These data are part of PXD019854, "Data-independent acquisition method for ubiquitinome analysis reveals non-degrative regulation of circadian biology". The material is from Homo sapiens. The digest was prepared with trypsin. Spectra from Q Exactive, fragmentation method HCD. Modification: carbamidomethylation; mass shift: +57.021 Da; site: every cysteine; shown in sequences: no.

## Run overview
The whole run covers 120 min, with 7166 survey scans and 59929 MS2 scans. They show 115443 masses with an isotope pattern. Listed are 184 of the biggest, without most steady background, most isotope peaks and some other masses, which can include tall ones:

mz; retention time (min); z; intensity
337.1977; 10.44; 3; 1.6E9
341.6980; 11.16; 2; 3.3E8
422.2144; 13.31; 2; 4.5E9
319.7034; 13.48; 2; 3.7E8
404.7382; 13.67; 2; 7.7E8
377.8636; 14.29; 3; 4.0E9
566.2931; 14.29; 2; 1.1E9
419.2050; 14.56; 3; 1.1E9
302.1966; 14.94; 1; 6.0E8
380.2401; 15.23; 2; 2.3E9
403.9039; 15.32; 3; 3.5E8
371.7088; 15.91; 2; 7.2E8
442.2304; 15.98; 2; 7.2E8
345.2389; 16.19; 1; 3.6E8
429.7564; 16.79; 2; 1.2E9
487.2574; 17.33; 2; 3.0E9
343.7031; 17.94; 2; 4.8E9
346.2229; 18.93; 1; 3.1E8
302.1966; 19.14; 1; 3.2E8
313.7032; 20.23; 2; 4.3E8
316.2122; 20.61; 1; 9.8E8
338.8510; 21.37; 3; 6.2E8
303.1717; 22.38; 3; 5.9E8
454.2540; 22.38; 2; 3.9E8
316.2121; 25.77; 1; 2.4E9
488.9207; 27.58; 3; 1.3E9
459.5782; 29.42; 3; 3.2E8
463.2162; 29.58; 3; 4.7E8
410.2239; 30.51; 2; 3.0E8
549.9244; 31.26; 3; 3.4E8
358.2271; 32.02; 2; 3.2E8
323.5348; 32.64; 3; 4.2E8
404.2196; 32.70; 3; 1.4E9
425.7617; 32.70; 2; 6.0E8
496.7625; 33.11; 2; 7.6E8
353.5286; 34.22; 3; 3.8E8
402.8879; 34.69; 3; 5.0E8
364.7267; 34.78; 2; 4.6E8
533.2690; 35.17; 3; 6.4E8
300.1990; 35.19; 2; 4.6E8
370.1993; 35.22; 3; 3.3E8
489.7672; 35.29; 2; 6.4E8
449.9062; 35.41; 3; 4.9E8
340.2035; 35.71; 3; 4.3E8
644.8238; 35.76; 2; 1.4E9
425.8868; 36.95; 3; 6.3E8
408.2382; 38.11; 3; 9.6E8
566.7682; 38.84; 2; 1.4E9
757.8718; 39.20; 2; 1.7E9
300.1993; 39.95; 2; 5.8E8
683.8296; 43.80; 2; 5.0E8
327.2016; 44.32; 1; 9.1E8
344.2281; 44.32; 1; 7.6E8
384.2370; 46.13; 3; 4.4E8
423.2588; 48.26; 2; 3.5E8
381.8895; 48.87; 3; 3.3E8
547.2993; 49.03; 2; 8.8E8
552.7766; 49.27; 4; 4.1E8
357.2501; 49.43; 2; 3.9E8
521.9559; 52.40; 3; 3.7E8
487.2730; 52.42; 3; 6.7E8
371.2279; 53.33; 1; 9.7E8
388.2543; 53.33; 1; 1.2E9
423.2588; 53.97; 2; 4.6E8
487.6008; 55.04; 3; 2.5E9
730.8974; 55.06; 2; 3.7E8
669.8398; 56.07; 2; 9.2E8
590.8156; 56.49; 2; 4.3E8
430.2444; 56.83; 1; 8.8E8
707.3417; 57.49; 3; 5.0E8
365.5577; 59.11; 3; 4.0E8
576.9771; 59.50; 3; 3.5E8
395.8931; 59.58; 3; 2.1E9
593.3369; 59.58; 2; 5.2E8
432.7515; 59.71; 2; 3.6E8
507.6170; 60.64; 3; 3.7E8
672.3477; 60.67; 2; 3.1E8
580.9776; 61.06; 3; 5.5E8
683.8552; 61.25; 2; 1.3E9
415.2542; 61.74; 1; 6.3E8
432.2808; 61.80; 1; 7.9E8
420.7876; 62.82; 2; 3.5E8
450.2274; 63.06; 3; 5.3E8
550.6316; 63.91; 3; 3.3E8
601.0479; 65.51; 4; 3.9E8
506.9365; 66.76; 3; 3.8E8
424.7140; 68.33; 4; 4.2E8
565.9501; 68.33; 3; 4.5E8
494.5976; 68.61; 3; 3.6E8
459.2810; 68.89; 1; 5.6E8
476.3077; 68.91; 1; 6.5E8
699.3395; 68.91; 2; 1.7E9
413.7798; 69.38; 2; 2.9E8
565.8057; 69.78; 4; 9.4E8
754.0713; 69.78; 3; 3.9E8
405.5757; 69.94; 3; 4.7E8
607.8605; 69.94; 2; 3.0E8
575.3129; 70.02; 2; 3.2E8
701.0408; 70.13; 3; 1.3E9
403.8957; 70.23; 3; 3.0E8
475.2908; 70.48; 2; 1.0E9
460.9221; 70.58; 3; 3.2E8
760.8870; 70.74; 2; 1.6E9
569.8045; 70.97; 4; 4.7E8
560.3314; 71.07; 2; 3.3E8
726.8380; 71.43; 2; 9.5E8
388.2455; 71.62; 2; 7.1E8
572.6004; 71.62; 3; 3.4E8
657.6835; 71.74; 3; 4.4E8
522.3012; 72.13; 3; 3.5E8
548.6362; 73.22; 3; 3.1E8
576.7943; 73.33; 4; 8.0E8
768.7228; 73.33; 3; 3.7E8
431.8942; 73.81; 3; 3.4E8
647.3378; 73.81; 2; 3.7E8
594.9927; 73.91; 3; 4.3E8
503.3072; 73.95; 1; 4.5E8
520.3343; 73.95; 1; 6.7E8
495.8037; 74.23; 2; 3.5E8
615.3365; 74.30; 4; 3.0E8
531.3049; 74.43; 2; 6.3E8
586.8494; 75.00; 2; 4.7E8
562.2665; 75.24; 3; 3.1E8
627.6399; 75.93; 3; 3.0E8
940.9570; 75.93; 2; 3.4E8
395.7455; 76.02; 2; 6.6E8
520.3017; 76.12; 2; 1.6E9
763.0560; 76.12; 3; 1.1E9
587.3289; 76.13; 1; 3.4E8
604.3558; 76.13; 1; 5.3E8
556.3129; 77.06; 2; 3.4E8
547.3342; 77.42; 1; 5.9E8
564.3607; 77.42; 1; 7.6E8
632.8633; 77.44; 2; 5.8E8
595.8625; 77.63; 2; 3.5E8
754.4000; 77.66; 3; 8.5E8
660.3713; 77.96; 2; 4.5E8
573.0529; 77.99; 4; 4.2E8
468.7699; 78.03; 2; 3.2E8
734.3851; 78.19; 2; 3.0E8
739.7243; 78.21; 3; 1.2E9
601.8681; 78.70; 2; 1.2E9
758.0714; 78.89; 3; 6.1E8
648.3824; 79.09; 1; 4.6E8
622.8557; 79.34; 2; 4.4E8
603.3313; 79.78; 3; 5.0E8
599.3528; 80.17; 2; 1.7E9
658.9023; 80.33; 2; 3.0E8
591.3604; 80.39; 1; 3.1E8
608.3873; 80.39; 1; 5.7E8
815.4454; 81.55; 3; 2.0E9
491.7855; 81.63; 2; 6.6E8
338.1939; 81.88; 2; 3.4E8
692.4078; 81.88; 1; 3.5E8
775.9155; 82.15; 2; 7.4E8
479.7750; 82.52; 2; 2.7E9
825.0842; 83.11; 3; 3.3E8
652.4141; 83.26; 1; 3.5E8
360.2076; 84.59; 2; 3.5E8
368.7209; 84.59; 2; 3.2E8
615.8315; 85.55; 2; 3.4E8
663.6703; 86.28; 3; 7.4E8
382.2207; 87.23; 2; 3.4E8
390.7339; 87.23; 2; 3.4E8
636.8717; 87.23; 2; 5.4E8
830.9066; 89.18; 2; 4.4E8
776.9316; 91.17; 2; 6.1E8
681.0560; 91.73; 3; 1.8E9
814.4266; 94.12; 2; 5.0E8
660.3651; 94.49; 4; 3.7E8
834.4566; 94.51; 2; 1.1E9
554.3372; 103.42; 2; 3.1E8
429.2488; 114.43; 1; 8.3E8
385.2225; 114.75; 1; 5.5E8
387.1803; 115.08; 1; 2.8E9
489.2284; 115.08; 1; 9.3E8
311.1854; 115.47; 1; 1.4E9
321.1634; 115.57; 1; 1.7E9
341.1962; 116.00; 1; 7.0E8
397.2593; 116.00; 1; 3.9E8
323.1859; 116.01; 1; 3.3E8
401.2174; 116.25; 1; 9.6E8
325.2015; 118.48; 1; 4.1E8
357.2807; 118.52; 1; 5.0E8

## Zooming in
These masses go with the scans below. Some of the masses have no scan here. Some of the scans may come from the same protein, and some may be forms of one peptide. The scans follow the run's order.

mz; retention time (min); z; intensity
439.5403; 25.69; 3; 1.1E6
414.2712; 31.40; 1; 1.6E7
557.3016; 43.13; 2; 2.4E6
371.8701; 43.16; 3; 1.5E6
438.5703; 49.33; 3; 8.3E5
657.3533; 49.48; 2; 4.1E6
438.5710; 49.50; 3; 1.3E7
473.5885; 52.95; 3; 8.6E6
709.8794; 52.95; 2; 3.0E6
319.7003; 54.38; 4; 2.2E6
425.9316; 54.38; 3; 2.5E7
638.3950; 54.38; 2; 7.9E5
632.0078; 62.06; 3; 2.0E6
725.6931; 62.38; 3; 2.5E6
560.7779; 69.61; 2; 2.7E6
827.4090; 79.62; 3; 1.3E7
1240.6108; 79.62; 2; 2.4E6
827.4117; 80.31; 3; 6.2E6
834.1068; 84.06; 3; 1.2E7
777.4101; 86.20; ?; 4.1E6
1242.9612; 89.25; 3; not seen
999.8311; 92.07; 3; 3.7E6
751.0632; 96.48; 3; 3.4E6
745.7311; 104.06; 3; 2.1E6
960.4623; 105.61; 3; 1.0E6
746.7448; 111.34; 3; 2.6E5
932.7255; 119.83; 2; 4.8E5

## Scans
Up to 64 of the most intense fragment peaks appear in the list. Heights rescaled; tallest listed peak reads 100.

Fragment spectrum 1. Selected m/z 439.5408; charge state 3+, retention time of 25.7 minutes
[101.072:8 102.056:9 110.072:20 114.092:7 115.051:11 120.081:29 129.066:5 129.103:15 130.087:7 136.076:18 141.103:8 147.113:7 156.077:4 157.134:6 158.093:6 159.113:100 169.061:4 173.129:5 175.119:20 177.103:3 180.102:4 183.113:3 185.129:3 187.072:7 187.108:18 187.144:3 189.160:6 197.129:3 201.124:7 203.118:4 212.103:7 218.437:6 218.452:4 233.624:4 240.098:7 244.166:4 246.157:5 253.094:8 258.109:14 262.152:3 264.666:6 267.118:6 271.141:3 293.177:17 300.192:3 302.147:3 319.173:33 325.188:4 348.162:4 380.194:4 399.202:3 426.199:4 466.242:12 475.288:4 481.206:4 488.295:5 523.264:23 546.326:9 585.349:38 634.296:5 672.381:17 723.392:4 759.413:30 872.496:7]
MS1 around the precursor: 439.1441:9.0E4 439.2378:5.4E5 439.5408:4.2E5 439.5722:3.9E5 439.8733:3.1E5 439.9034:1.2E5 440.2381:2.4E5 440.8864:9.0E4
Putative peptide: M[Oxidation]FK[GG]EQGFGSR - firm
What each peak is:
mz,ion
319.17,y3
120.08,imm(F)
523.26,y5
175.12,y1
466.24,y4
102.06,imm(E)
101.07,imm(Q)
158.09,y1-NH3
267.12,a2
634.30,y6-NH3
233.62,y4++
262.15,y2
302.15,y3-NH3

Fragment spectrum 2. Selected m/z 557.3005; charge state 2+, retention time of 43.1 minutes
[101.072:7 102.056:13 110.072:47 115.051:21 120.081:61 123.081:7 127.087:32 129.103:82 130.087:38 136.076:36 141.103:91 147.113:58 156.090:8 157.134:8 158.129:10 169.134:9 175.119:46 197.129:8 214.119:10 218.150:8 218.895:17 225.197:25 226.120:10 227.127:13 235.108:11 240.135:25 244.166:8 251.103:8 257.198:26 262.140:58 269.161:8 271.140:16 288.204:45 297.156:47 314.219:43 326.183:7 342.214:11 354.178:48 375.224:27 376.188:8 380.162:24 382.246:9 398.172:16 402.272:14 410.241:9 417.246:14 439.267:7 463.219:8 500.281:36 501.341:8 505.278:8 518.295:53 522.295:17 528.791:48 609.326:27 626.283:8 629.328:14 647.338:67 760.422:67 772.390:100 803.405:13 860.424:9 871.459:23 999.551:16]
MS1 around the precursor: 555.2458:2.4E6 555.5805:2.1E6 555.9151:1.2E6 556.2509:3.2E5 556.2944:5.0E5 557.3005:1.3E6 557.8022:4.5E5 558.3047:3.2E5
Putative peptide: K[GG]VYSFLDK - firm
What each peak is:
mz,ion
772.39,y6
129.10,y1-H2O
120.08,imm(F)
147.11,y1
262.14,y2
314.22,a2
130.09,y1-NH3
136.08,imm(Y)
609.33,y5
375.22,y3
380.16,int YSF-H2O
871.46,y7
522.30,y4
398.17,int YSF
342.21,b2
463.22,int SFLD
376.19,int FLD
505.28,b3

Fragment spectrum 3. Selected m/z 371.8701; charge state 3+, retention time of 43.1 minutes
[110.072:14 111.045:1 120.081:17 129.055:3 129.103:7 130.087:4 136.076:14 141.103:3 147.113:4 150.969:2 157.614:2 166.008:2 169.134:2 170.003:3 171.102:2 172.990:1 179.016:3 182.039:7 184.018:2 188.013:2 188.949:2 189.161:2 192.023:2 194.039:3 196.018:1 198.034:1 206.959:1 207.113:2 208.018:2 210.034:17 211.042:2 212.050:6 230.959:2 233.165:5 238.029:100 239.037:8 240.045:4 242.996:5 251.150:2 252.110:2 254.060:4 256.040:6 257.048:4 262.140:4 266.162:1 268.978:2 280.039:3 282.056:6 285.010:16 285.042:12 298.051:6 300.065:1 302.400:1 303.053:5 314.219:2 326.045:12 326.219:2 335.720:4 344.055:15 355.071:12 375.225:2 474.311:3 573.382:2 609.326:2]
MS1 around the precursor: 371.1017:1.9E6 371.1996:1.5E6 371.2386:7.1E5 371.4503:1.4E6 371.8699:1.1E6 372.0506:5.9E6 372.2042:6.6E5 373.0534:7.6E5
Same neutral mass as scan 2, at another charge and at about the same time. The peaks in common include scan 2's y1, y2, y3 and y5.
Putative peptide: K[GG]VYSFLDK - good
What each peak is:
mz,ion
120.08,imm(F)
136.08,imm(Y)
129.10,y1-H2O
262.14,y2
147.11,y1
130.09,y1-NH3
314.22,a2
609.33,y5
375.23,y3

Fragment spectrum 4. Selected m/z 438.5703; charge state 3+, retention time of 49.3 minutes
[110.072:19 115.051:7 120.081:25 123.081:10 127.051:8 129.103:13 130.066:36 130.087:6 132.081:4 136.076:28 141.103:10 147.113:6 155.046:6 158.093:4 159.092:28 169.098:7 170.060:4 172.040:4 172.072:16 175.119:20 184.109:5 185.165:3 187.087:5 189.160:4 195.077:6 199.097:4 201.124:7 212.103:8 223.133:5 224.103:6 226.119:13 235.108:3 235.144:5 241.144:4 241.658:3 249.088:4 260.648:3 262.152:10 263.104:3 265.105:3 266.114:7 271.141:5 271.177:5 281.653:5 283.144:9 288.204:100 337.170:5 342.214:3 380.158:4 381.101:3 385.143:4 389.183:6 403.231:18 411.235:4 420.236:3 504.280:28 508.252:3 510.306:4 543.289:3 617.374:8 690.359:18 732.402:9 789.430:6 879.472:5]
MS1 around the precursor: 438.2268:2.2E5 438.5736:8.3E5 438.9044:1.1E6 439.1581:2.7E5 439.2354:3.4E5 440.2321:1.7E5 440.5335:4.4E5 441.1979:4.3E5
Putative peptide: NPAK[GG]VWTDLR - firm
What each peak is:
mz,ion
288.20,y2
504.28,y4
159.09,imm(W)
175.12,y1
690.36,y5
403.23,y3
141.10,int PA-CO
283.14,b3
212.10,b2
169.10,int PA
266.11,b3-NH3
789.43,y6
195.08,b2-NH3
271.18,y2-NH3
184.11,a2
337.17,y5-NH3++
158.09,y1-NH3
510.31,int PAK[GG]V
411.24,int PAK[GG]
342.21,int K[GG]V
508.25,b4-NH3
543.29,y8-NH3++

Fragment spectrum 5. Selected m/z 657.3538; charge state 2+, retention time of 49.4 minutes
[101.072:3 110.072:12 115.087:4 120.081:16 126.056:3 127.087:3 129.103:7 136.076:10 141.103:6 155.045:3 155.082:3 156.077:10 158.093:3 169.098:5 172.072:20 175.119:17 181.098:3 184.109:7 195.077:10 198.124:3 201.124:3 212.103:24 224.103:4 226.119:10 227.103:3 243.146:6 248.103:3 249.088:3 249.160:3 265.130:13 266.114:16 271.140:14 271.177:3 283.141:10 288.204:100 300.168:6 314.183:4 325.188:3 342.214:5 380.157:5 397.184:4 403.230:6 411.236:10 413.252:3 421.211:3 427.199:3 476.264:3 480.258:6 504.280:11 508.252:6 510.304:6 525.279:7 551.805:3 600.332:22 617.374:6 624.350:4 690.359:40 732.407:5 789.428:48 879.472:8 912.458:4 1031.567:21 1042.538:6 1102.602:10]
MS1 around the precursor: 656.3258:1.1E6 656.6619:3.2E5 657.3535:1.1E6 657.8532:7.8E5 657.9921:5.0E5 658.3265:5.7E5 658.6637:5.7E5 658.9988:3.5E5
Same neutral mass as scan 4, at another charge and at about the same time. The peaks in common include scan 4's b2, b3, y1, y2, y3, y4, y5 and y6.
Putative peptide: NPAK[GG]VWTDLR - firm
What each peak is:
mz,ion
288.20,y2
789.43,y6
690.36,y5
212.10,b2
600.33,y9++
1031.57,y7
175.12,y1
266.11,b3-NH3
265.13,b3-H2O
504.28,y4
1102.60,y8
195.08,b2-NH3
411.24,int PAK[GG]
283.14,b3
184.11,a2
525.28,b4
510.30,int PAK[GG]V
141.10,int PA-CO
403.23,y3
508.25,b4-NH3
342.21,int K[GG]V
169.10,int PA
624.35,b5
314.18,int AK[GG]
158.09,y1-NH3
413.25,int AK[GG]V
551.81,y8++
271.18,y2-NH3

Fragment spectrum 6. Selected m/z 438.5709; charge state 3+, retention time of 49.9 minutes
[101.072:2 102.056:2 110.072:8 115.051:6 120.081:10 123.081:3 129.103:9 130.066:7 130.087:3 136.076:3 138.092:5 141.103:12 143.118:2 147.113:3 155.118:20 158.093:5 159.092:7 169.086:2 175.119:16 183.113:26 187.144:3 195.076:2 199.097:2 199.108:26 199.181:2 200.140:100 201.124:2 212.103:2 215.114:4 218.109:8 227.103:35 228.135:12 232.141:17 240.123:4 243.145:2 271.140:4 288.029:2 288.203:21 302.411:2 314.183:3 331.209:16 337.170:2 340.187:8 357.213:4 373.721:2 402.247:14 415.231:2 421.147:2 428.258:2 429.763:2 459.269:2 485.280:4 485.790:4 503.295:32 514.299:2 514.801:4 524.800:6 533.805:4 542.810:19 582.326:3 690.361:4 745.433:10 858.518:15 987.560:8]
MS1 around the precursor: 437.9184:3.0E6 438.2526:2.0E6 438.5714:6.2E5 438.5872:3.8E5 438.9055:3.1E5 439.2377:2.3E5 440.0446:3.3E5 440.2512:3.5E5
Same precursor as scan 4. Shared peaks include that scan's b2, y1, y2 and y5.
Putative peptide: NPAK[GG]VWTDLR - good
What each peak is:
mz,ion
288.20,y2
175.12,y1
159.09,imm(W)
158.09,y1-NH3
690.36,y5
212.10,b2
195.08,b2-NH3
337.17,y5-NH3++

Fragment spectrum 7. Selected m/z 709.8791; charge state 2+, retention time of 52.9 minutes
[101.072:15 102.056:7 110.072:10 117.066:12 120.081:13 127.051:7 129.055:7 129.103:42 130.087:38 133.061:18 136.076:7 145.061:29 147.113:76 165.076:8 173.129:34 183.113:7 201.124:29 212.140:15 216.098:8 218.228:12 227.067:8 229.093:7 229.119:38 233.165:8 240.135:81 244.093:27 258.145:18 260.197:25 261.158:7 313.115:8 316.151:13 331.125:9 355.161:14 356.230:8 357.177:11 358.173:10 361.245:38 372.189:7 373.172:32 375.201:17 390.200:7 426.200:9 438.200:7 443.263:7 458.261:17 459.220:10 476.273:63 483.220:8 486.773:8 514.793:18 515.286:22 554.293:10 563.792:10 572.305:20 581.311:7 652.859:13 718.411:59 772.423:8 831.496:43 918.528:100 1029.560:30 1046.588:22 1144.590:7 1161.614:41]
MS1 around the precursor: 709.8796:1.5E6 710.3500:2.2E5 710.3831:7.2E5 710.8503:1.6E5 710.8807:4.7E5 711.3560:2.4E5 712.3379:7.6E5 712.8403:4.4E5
Putative peptide: GSLDQSLK[GG]DTLK - firm
What each peak is:
mz,ion
918.53,y7
240.14,b3-H2O
147.11,y1
476.27,y4
718.41,y5
831.50,y6
129.10,y1-H2O
1161.61,y9
130.09,y1-NH3
229.12,int LD
361.25,y3
173.13,int SL-CO
373.17,b4
1029.56,y8-NH3
145.06,b2
201.12,int SL
244.09,int DQ
260.20,y2
1046.59,y8
515.29,y8-NH3++
572.31,y9-H2O++
258.15,b3
514.79,y8-H2O++
458.26,y4-H2O
101.07,imm(Q)
355.16,b4-H2O
316.15,int SLD
117.07,a2
357.18,int LDQ
358.17,int K[GG]D
459.22,int K[GG]DT
331.13,int DQS
483.22,b5-H2O
313.12,int DQS-H2O
216.10,int QS
356.23,int LK[GG]
443.26,int SLK[GG]
183.11,int SL-H2O
581.31,y9++
127.05,b2-H2O
1144.59,y9-NH3

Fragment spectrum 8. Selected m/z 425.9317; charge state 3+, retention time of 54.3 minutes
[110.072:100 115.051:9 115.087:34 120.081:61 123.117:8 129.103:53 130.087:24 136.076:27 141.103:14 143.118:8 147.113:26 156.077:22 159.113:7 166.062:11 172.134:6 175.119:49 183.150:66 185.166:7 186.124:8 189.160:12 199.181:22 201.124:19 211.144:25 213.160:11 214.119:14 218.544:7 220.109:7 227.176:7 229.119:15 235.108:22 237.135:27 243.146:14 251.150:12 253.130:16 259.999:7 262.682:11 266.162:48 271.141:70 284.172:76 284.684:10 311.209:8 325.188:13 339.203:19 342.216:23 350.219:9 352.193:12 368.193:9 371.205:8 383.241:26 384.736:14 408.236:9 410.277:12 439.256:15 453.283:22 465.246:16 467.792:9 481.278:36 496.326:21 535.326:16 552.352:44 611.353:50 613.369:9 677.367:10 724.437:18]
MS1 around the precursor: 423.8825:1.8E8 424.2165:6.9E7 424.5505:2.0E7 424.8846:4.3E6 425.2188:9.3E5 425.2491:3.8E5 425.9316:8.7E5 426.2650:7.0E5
Putative peptide: VK[GG]PIIDLVHK - firm
What each peak is:
mz,ion
110.07,imm(H)
284.17,y2
129.10,y1-H2O
611.35,y5
266.16,y2-H2O
552.35,b4
147.11,y1
383.24,y3
130.09,y1-NH3
342.22,b2
453.28,int K[GG]PI
496.33,y4
724.44,y6
465.25,int DLVH
535.33,b4-NH3
439.26,int PIID
325.19,b2-NH3
350.22,int LVH
467.79,y8++

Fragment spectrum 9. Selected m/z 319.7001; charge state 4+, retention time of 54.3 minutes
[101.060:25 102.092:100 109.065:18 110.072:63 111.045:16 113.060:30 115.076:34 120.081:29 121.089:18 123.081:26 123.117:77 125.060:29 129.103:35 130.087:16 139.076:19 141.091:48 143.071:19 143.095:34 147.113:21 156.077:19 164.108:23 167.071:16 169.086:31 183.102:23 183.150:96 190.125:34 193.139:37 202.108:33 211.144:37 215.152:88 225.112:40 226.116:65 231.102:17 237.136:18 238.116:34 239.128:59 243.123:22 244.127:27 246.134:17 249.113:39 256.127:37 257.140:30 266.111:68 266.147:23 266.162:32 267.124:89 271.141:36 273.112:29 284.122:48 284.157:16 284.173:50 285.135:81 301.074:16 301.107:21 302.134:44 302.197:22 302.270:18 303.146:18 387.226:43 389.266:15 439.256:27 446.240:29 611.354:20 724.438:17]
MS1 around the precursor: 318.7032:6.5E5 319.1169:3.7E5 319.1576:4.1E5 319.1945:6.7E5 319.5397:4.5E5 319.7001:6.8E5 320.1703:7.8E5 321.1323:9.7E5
Same neutral mass as scan 8, in a different charge state and at about the same time. Recurring here: that scan's y1, y2, y5 and y6.
Putative peptide: VK[GG]PIIDLVHK - good
What each peak is:
mz,ion
110.07,imm(H)
284.17,y2
129.10,y1-H2O
266.16,y2-H2O
147.11,y1
611.35,y5
724.44,y6
130.09,y1-NH3

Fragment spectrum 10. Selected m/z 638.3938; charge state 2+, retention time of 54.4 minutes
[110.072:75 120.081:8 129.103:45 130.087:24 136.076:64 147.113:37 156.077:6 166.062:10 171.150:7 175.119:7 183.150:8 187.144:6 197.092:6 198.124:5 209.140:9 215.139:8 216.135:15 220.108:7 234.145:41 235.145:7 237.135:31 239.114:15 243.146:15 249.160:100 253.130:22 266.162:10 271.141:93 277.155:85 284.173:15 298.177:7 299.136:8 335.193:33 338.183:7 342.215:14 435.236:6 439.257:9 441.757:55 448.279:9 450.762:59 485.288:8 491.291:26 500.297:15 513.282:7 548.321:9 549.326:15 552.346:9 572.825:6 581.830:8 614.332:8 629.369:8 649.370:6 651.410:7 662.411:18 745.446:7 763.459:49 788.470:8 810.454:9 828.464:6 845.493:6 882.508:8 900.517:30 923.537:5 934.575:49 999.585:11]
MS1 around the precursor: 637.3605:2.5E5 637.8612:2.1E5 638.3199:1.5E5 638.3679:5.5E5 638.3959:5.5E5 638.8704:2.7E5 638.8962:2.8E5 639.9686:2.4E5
The same neutral mass as scan 8, at another charge and at about the same time. Recurring here: scan 8's b2, y1 and y2.
Putative peptide: VK[GG]PIIDLVHK - good
What each peak is:
mz,ion
110.07,imm(H)
934.58,y8
129.10,y1-H2O
147.11,y1
130.09,y1-NH3
284.17,y2
342.22,b2
266.16,y2-H2O
Probable co-eluting peptide: LYVHTLTITSK, charge 2, m/z 638.37; its peaks: y2 234.15, b2 277.16, y3 335.19, y4 448.28, b4 513.28, y5 549.33, b5 614.33, y6 662.41, y7 763.46, b7 828.46, y8 900.52, y9 999.59

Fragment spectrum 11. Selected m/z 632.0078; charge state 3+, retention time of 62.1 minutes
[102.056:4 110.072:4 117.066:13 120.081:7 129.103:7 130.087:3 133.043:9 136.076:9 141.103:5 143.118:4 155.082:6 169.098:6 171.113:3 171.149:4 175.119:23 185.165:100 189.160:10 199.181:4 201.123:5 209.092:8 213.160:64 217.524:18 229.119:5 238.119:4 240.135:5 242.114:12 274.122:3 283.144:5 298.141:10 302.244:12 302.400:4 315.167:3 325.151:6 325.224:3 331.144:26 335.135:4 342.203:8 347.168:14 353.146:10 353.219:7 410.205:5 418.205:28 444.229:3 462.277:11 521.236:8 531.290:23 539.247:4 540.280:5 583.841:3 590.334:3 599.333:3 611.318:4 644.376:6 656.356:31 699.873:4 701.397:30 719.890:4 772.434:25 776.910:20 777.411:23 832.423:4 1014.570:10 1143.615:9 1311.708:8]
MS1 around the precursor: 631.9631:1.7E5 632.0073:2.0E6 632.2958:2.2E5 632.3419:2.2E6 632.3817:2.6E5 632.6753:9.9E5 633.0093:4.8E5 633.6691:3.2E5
Putative peptide: LVEPGSPAEK[GG]AGLLAGDR - firm
What each peak is:
mz,ion
185.17,a2
213.16,b2
656.36,y12++
701.40,y7
418.21,y4
772.43,y8
531.29,y5
777.41,y15++ iso1
175.12,y1
776.91,y15++
347.17,y3
242.11,int PGS
1014.57,y9
298.14,int PAE
1143.62,y10
342.20,b3
1311.71,y12
644.38,y6
155.08,int PG
169.10,int PA
141.10,int PA-CO
410.21,int PGSPA
201.12,int VE-CO
540.28,int PAEK[GG]
229.12,int VE
102.06,imm(E)
699.87,y13++
611.32,int PAEK[GG]A
832.42,y16-H2O++
539.25,int PGSPAE
143.12,int GL-CO
171.11,int GL

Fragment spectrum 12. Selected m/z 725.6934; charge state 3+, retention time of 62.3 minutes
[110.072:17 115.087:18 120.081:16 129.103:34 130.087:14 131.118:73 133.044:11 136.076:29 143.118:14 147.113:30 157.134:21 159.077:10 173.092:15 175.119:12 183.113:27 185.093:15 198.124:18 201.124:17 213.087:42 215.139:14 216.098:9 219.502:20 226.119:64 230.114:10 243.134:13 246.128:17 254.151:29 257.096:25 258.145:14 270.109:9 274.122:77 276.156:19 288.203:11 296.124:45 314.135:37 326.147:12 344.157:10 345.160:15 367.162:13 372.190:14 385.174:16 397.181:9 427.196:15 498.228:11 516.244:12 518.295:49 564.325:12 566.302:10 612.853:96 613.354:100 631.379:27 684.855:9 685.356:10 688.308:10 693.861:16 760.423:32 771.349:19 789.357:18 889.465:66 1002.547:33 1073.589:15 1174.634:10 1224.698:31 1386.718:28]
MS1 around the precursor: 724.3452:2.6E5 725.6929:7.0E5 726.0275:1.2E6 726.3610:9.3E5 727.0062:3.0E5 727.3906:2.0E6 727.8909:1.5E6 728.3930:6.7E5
Putative peptide: LCASGAGATPDTAIEEIK[GG]EK - firm
What each peak is:
mz,ion
274.12,b2
889.47,y6
518.30,y3
296.12,int TPD-H2O
314.14,int TPD
129.10,y1-H2O
1002.55,y7
760.42,y5
147.11,y1
1386.72,y11
631.38,y4
771.35,b9-H2O
276.16,y2
789.36,b9
246.13,a2
385.17,int ATPD
693.86,y11++
345.16,b3
1073.59,y8
258.15,y2-H2O
130.09,y1-NH3
133.04,imm(C(cam))
1174.63,y9
685.36,y11-H2O++ iso1
688.31,b8
230.11,int GAT
684.86,y11-H2O++
216.10,int ASG

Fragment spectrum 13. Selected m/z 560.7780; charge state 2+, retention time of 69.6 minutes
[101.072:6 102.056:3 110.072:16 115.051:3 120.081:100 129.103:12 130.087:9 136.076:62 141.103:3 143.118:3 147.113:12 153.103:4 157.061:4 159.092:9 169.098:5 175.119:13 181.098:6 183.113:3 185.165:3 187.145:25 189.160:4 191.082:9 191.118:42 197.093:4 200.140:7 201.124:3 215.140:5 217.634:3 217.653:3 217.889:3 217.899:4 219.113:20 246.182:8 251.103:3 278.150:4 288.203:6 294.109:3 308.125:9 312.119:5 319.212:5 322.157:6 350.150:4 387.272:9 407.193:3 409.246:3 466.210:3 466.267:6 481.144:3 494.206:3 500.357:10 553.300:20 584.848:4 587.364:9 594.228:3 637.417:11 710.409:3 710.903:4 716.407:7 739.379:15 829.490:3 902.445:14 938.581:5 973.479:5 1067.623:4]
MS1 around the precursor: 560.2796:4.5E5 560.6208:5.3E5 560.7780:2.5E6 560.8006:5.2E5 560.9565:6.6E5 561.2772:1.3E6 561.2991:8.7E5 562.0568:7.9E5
Putative peptide: FAYWSGYVK - firm
What each peak is:
mz,ion
120.08,imm(F)
136.08,imm(Y)
191.12,a2
219.11,b2
553.30,y5
739.38,y6
902.45,y7
147.11,y1
129.10,y1-H2O
308.13,int SGY
130.09,y1-NH3
159.09,imm(W)
246.18,y2
322.16,int YW-CO
466.27,y4
973.48,y8
350.15,int YW
407.19,int SGYV
409.25,y3
494.21,int YWSG

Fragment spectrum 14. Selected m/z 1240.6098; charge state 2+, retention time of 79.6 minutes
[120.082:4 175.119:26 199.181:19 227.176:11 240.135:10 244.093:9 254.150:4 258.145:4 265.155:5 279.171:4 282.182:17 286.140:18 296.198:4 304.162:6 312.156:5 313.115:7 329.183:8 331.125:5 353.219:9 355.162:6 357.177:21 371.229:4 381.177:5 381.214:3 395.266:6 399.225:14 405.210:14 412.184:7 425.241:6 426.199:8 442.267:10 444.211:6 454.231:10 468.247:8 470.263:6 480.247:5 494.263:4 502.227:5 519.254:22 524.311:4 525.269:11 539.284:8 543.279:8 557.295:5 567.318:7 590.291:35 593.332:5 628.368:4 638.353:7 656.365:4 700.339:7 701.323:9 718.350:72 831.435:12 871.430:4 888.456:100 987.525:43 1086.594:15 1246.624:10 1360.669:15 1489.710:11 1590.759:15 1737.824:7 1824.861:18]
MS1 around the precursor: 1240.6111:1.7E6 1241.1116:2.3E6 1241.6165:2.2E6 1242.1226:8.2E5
Putative peptide: LLGDASVSFTENCVVGIQANTER - firm
What each peak is:
mz,ion
888.46,y8
718.35,y6
987.53,y9
590.29,y5
175.12,y1
519.25,y4
357.18,int LGDA
199.18,a2
1824.86,y16
286.14,int LGD
1086.59,y10
1590.76,y14
1360.67,y12
405.21,y3
399.23,b4
831.44,y7
227.18,b2
1489.71,y13
1246.62,y11
442.27,a5
240.14,int ASV-H2O
701.32,y6-NH3
244.09,int EN
539.28,b6-H2O
638.35,b7-H2O
1737.82,y15
700.34,y6-H2O
304.16,y2
470.26,b5
557.30,b6
502.23,y4-NH3
331.13,int GDAS
371.23,a4
871.43,y8-NH3
656.37,b7
258.15,int ASV
628.37,a7
120.08,imm(F)
381.21,b4-H2O

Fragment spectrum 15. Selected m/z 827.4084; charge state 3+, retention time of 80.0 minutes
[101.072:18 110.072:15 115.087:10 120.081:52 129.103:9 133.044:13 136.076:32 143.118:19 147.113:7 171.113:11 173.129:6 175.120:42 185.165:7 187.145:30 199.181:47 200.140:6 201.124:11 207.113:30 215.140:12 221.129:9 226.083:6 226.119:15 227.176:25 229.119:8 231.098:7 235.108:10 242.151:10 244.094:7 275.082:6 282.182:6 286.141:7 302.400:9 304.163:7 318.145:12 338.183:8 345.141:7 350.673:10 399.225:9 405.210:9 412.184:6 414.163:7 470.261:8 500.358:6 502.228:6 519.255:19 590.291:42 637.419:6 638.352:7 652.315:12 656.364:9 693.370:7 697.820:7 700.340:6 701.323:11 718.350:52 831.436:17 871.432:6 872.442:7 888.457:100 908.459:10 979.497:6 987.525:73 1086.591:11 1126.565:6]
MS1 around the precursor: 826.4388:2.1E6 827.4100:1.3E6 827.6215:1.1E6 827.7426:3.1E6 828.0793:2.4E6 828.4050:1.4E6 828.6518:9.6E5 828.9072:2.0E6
The same neutral mass as scan 14, in a different charge state and at about the same time. Shared peaks include scan 14's y3, y4, y5, y6, y7, y8, y9 and y10.
Putative peptide: LLGDASVSFTENCVVGIQANTER - firm
What each peak is:
mz,ion
888.46,y8
987.53,y9
120.08,imm(F)
718.35,y6
199.18,a2
175.12,y1
590.29,y5
207.11,int SF-CO
227.18,b2
519.26,y4
143.12,int LG-CO
101.07,imm(Q)
831.44,y7
133.04,imm(C(cam))
1086.59,y10
701.32,y6-NH3
171.11,int LG
242.15,int IQ
350.67,y6-H2O++
235.11,int SF
405.21,y3
656.36,b7
399.23,b4
470.26,b5
231.10,int TE
304.16,y2
638.35,b7-H2O
345.14,int TEN
244.09,int EN
286.14,int LGD
700.34,y6-H2O
871.43,y8-NH3
502.23,y4-NH3
275.08,int NC
226.08,int EN-H2O

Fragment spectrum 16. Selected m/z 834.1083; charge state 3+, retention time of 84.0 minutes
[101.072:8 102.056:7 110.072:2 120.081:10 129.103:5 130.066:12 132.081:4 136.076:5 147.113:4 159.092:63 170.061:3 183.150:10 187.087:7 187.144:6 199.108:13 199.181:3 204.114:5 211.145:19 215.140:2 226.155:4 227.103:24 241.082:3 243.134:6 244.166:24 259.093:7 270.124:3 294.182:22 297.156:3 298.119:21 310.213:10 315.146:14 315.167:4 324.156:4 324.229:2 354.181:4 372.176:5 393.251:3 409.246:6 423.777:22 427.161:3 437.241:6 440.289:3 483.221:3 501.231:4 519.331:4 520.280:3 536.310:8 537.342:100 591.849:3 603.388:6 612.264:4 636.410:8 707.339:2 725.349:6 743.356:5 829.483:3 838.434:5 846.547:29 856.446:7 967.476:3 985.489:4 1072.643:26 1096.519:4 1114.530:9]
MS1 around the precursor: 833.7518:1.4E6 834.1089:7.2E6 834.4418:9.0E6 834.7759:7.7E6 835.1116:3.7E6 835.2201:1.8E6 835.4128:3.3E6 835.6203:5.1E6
Putative peptide: EK[GG]EELIEEWQPEPLVPPVPK - firm
What each peak is:
mz,ion
537.34,y5
159.09,imm(W)
846.55,y8
1072.64,y10
244.17,y2
227.10,int PE
294.18,int VPP
423.78,y8++
211.15,int PL
315.15,int WQ
199.11,int PE-CO
183.15,int PL-CO
310.21,int PLV
1114.53,b8
636.41,y6
101.07,imm(Q)
536.31,int PEPLV
259.09,int EE
102.06,a1
856.45,b6
603.39,int PLVPPV
725.35,b5-H2O
437.24,int PEPL
243.13,int EL
838.43,b6-H2O
743.36,b5
372.18,int EEL
129.10,y1-H2O
985.49,b7
1096.52,b8-H2O
147.11,y1
354.18,b2-H2O
226.16,y2-H2O
612.26,b4-H2O
324.16,int PEP
501.23,b3
483.22,b3-H2O
241.08,int EE-H2O
591.85,y11-H2O++
393.25,int VPPV
440.29,y4
967.48,b7-H2O
215.14,int EL-CO

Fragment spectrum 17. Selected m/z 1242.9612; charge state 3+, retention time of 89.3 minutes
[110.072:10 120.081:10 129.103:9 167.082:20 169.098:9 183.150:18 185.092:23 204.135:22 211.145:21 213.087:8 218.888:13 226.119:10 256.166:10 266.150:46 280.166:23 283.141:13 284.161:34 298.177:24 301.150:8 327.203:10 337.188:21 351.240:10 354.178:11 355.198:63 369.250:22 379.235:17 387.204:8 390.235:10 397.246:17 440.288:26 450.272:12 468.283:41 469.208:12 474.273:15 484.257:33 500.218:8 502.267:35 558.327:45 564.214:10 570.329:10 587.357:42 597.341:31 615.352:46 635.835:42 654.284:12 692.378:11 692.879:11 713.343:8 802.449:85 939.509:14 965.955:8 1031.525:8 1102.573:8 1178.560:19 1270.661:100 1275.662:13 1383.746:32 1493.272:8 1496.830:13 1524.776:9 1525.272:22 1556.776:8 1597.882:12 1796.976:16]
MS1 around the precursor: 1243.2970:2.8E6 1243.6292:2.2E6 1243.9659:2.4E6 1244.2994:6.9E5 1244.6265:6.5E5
Putative peptide: LPSVAFPTAM[Oxidation]M[Oxidation]PQQDGQVAQTILPAYHPFPASVGK - firm
What each peak is:
mz,ion
1270.66,y12
802.45,y8
355.20,int PSVA
615.35,b6
266.15,int PSV-H2O
558.33,y6
587.36,a6
635.84,y12++
468.28,b5
502.27,int PSVAF
284.16,int PSV
1383.75,y13
597.34,b6-H2O
440.29,a5
298.18,b3
185.09,int PS
280.17,b3-H2O
1525.27,y29-CH4SO++ iso1
204.14,y2
369.25,a4
211.15,b2
167.08,int PS-H2O
1178.56,b11
183.15,a2
397.25,b4
379.24,b4-H2O
1796.98,y17
939.51,y9
283.14,int AQT-H2O
1496.83,y14
1597.88,y15
469.21,int PQQD
450.27,b5-H2O
654.28,int PQQDGQ
354.18,int PQQ
692.88,y13++ iso1
692.38,y13++
390.24,y4
110.07,imm(H)
226.12,int PQ
564.21,int PTAM[Oxidation]M[Oxidation]
120.08,imm(F)
169.10,int PA
1524.78,y29-CH4SO++
129.10,y1-H2O
1102.57,y10
1031.53,b10
1556.78,y29++
301.15,int AQT
713.34,int PAYHPF

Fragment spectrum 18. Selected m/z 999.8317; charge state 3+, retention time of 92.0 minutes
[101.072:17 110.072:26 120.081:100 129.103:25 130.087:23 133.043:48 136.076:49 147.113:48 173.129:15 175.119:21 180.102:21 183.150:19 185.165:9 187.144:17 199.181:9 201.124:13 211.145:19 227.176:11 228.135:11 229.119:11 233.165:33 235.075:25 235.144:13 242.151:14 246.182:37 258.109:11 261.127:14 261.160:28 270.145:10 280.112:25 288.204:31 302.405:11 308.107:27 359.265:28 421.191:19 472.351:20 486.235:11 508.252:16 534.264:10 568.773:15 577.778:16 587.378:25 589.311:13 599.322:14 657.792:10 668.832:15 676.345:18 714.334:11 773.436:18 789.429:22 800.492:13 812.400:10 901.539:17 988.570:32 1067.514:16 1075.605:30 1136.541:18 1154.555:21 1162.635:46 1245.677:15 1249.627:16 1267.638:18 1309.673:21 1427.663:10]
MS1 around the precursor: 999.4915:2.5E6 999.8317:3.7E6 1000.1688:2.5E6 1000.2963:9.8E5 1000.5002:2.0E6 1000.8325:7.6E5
Putative peptide: IQEHPAIYDSICFIM[Oxidation]SSSTNVDLLVK selected as M+1 - firm
What each peak is:
mz,ion
120.08,imm(F)
136.08,imm(Y)
147.11,y1
133.04,imm(C(cam))
1162.64,y11
246.18,y2
233.17,int FI-CO
988.57,y9
1075.61,y10
261.16,int FI
359.27,y3
308.11,int CF
110.07,imm(H)
280.11,int CF-CO
587.38,y5
235.08,int M[Oxidation]S
129.10,y1-H2O
130.09,y1-NH3
789.43,b7
1309.67,y12
1154.56,b10
472.35,y4
421.19,int ICF
1267.64,b11
1136.54,b10-H2O
676.35,b6
101.07,imm(Q)
901.54,y8
508.25,b4
577.78,b10++
1067.51,b9
1249.63,b11-H2O
1245.68,y12-CH4SO
173.13,int SI-CO
568.77,b10-H2O++
242.15,b2
261.13,int IM[Oxidation]
800.49,y7
201.12,int SI
227.18,int LL
714.33,b12++
258.11,int QE
229.12,int DL
534.26,b9++
1427.66,b12
199.18,int LL-CO

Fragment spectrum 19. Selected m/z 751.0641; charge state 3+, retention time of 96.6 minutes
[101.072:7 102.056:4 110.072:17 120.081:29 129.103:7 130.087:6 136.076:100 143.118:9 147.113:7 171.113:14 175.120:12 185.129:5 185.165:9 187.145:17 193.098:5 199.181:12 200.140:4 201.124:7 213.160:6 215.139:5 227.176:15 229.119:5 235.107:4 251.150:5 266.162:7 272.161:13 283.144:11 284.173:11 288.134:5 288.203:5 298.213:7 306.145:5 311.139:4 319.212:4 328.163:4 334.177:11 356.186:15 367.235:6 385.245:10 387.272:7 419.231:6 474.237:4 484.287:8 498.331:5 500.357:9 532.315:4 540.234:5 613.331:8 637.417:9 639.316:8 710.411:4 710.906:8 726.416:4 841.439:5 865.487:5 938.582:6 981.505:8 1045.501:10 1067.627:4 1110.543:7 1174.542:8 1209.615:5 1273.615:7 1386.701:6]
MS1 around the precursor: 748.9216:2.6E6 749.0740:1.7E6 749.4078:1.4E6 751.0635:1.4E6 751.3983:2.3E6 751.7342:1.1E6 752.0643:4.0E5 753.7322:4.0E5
Putative peptide: IGYFSALILVEGM[Oxidation]DIESLHK - firm
What each peak is:
mz,ion
136.08,imm(Y)
120.08,imm(F)
110.07,imm(H)
227.18,int LI
171.11,b2
272.16,int SAL
199.18,int LI-CO
283.14,int YF-CO
284.17,y2
334.18,b3
1045.50,y9
385.25,int SALI
185.17,int LV-CO
143.12,a2
981.51,y9-CH4SO
484.29,y4
639.32,b6
1174.54,y10
613.33,y5
201.12,int SL
298.21,int ALI
1273.62,y11
1110.54,y10-CH4SO
129.10,y1-H2O
266.16,y2-H2O
147.11,y1
419.23,int FSAL
213.16,int LV
1386.70,y12
130.09,y1-NH3
841.44,y7
1209.62,y11-CH4SO
251.15,int LH
306.15,int FSA
229.12,int VE
288.13,int FSA-H2O
865.49,b8
185.13,int AL
102.06,imm(E)
311.14,int YF
726.42,y6
235.11,int FS

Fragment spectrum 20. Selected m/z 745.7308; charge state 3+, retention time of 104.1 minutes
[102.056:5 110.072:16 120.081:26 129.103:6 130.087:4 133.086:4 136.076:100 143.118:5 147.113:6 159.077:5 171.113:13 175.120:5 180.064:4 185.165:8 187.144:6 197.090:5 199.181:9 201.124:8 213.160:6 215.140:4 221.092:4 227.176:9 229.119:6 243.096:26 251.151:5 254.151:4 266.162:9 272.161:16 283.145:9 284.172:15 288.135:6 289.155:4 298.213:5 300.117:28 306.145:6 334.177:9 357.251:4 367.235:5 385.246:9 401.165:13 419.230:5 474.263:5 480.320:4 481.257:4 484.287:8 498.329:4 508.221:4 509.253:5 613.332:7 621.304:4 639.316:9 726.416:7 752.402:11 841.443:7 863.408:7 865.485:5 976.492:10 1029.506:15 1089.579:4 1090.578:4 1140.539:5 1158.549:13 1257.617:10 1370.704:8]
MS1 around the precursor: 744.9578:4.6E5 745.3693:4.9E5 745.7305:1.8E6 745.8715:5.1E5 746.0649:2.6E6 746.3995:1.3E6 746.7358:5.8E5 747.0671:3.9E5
Against scan 19, the neutral mass is about 16.00 Da lighter. Shared peaks include that scan's b6, b8, y1, y2, y4, y5, y6 and y7. Shifted by that mass: that scan's y9 to 1029.51, y10 to 1158.55, y11 to 1257.62, y12 to 1370.70.
Putative peptide: IGYFSALILVEGMDIESLHK - firm
What each peak is:
mz,ion
136.08,imm(Y)
120.08,imm(F)
110.07,imm(H)
272.16,int SAL
1029.51,y9
284.17,y2
1158.55,y10
171.11,b2
752.40,b7
1257.62,y11
385.25,int SALI
334.18,b3
227.18,int LI
199.18,int LI-CO
639.32,b6
266.16,y2-H2O
484.29,y4
201.12,int SL
1370.70,y12
185.17,int LV-CO
841.44,y7
726.42,y6
613.33,y5
229.12,int VE
129.10,y1-H2O
288.14,int FSA-H2O
306.15,int FSA
213.16,int LV
147.11,y1
143.12,a2
865.49,b8
159.08,int SA
298.21,int ALI
1140.54,y10-H2O
102.06,imm(E)
419.23,int FSAL
251.15,int LH
130.09,y1-NH3
221.09,int GY
254.15,int SAL-H2O
621.30,b6-H2O

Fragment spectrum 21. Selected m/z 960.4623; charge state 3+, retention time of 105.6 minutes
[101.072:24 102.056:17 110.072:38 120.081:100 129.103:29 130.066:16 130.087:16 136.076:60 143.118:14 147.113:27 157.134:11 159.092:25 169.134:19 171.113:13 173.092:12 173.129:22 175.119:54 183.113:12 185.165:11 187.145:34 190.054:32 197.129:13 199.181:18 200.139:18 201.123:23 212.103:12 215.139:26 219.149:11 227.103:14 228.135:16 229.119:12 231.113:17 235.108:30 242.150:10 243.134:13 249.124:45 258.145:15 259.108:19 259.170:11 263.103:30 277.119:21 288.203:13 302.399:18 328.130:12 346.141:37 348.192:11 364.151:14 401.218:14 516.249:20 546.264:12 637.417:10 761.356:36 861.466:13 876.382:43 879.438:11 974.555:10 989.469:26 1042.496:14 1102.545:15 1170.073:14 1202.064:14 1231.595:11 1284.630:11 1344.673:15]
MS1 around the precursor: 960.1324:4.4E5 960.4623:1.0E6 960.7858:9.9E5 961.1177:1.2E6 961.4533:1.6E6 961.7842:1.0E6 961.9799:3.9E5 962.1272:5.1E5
Putative peptide: EFSLGM[Oxidation]WSCLHAVLELIDSQQQDR selected as M+1 - fair; EFSLGMW[Oxidation]SCLHAVLELIDSQQQDR selected as M+1 - speculative
What each peak is (top candidate):
mz,ion
120.08,imm(F)
175.12,y1
249.12,a2
876.38,y7
110.07,imm(H)
346.14,b3-H2O
761.36,y6
235.11,int FS
215.14,int LE-CO
989.47,y8
159.09,imm(W)
101.07,imm(Q)
201.12,int SL
173.13,int SL-CO
277.12,b2
516.25,b5-H2O
259.11,b2-H2O
102.06,a1
1102.55,y9
258.15,int SLG
1344.67,y11
364.15,b3
143.12,int LG-CO
243.13,int LE
171.11,int LG
183.11,int SL-H2O
229.12,int ID
546.26,y4
1231.60,y10
348.19,int FSL

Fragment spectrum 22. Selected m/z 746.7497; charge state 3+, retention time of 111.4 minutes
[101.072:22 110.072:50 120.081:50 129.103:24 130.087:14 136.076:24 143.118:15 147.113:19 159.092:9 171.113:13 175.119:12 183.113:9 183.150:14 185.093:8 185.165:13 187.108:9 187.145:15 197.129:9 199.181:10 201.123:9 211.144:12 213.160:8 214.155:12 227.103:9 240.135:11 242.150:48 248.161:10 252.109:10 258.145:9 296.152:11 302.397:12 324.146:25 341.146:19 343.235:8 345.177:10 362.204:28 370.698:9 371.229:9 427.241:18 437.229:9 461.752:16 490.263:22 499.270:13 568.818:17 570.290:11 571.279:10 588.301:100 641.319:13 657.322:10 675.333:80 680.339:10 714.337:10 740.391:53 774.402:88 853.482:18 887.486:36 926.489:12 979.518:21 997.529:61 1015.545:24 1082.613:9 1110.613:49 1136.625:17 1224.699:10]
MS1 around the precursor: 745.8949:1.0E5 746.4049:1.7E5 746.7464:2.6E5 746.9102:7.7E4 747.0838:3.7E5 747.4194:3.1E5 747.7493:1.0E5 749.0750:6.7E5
Putative peptide: HWLFGVLSGLIQIVSPENTK - firm
What each peak is:
mz,ion
588.30,y5
774.40,y7
675.33,y6
997.53,b9
740.39,b6
110.07,imm(H)
120.08,imm(F)
1110.61,b10
242.15,int IQ
887.49,y8
362.20,y3
324.15,b2
129.10,y1-H2O
1015.55,y9
490.26,b9-H2O++
101.07,imm(Q)
979.52,b9-H2O
341.15,int PEN
147.11,y1
427.24,b7++
853.48,b7
461.75,b8-H2O++
143.12,int GL-CO
130.09,y1-NH3
185.17,int VL-CO
171.11,int GL
641.32,b5
499.27,b9++
214.16,int IQ-CO
570.29,y5-H2O
296.15,a2
240.14,int LSG-H2O
248.16,y2
345.18,y3-NH3
657.32,y6-H2O
571.28,y5-NH3
371.23,int LSGL
258.15,int LSG
201.12,int LS
370.70,b6++
183.11,int LS-H2O
187.11,int VS
1082.61,a10
159.09,imm(W)
437.23,b3
227.10,int PE
185.09,int SP
213.16,int VL

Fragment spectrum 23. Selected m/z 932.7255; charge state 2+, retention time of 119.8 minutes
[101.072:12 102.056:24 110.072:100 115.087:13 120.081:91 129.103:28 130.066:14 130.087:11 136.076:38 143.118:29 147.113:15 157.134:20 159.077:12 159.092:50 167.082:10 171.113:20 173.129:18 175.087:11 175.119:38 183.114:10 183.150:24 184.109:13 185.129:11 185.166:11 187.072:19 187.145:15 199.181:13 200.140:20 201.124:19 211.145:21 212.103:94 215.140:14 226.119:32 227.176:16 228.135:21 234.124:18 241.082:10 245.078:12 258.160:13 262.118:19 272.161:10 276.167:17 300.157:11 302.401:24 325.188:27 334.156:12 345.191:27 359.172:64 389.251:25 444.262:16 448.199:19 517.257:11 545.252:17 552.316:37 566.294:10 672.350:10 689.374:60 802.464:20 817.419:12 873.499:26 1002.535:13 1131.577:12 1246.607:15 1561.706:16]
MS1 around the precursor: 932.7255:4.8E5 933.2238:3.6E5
Putative peptide: unknown

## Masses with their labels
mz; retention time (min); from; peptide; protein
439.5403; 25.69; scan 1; M[Oxidation]FK[GG]EQGFGSR; NUP188
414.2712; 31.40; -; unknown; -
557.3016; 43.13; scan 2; K[GG]VYSFLDK; NUP188
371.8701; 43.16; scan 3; K[GG]VYSFLDK; NUP188
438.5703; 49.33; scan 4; NPAK[GG]VWTDLR; NUP188
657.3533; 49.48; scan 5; NPAK[GG]VWTDLR; NUP188
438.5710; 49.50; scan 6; NPAK[GG]VWTDLR; NUP188
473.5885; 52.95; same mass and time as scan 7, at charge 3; GSLDQSLK[GG]DTLK; NUP188
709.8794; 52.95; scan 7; GSLDQSLK[GG]DTLK; NUP188
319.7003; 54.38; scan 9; VK[GG]PIIDLVHK; NUP188
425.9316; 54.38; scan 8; VK[GG]PIIDLVHK; NUP188
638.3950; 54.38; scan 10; VK[GG]PIIDLVHK; NUP188
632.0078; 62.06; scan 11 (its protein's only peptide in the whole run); LVEPGSPAEK[GG]AGLLAGDR; NHERF1 (rests on one peptide)
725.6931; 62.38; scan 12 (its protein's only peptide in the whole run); LCASGAGATPDTAIEEIK[GG]EK; NUBP1 (rests on one peptide)
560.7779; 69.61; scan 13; FAYWSGYVK; NUP188
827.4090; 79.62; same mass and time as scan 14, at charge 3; LLGDASVSFTENCVVGIQANTER; FH
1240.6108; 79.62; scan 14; LLGDASVSFTENCVVGIQANTER; FH
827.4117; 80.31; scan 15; LLGDASVSFTENCVVGIQANTER; FH
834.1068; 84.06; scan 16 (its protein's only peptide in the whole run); EK[GG]EELIEEWQPEPLVPPVPK; SPTLC1 (rests on one peptide)
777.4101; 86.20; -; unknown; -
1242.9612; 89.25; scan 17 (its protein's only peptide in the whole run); LPSVAFPTAM[Oxidation]M[Oxidation]PQQDGQVAQTILPAYHPFPASVGK; NOTCH2 (rests on one peptide)
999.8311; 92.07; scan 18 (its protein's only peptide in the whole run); IQEHPAIYDSICFIM[Oxidation]SSSTNVDLLVK selected as M+1; SAAL1 (rests on one peptide)
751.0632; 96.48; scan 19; IGYFSALILVEGM[Oxidation]DIESLHK; NUP188
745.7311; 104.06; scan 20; IGYFSALILVEGMDIESLHK; NUP188
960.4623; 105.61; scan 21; EFSLGM[Oxidation]WSCLHAVLELIDSQQQDR selected as M+1 (site uncertain); NUP188
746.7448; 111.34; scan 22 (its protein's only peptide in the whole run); HWLFGVLSGLIQIVSPENTK; SAAL1 (rests on one peptide)
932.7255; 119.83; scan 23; unknown; -

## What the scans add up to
- Scans 1, 2, 3, 4, 5, 6, 7, 8, 9, 10, 13, 19, 20 and 21: 8 peptides of Nucleoporin NUP188 (NUP188, Q5SRE5). These scans cover residues 238-247, 265-284, 463-470, 565-574, 625-634, 950-973, 1053-1064 and 1072-1080 of its 1749 residues.
- Scans 18 and 22: 2 peptides of Protein SAAL1 (SAAL1, Q96ER3). These scans cover residues 34-53 and 177-202 of its 474 residues.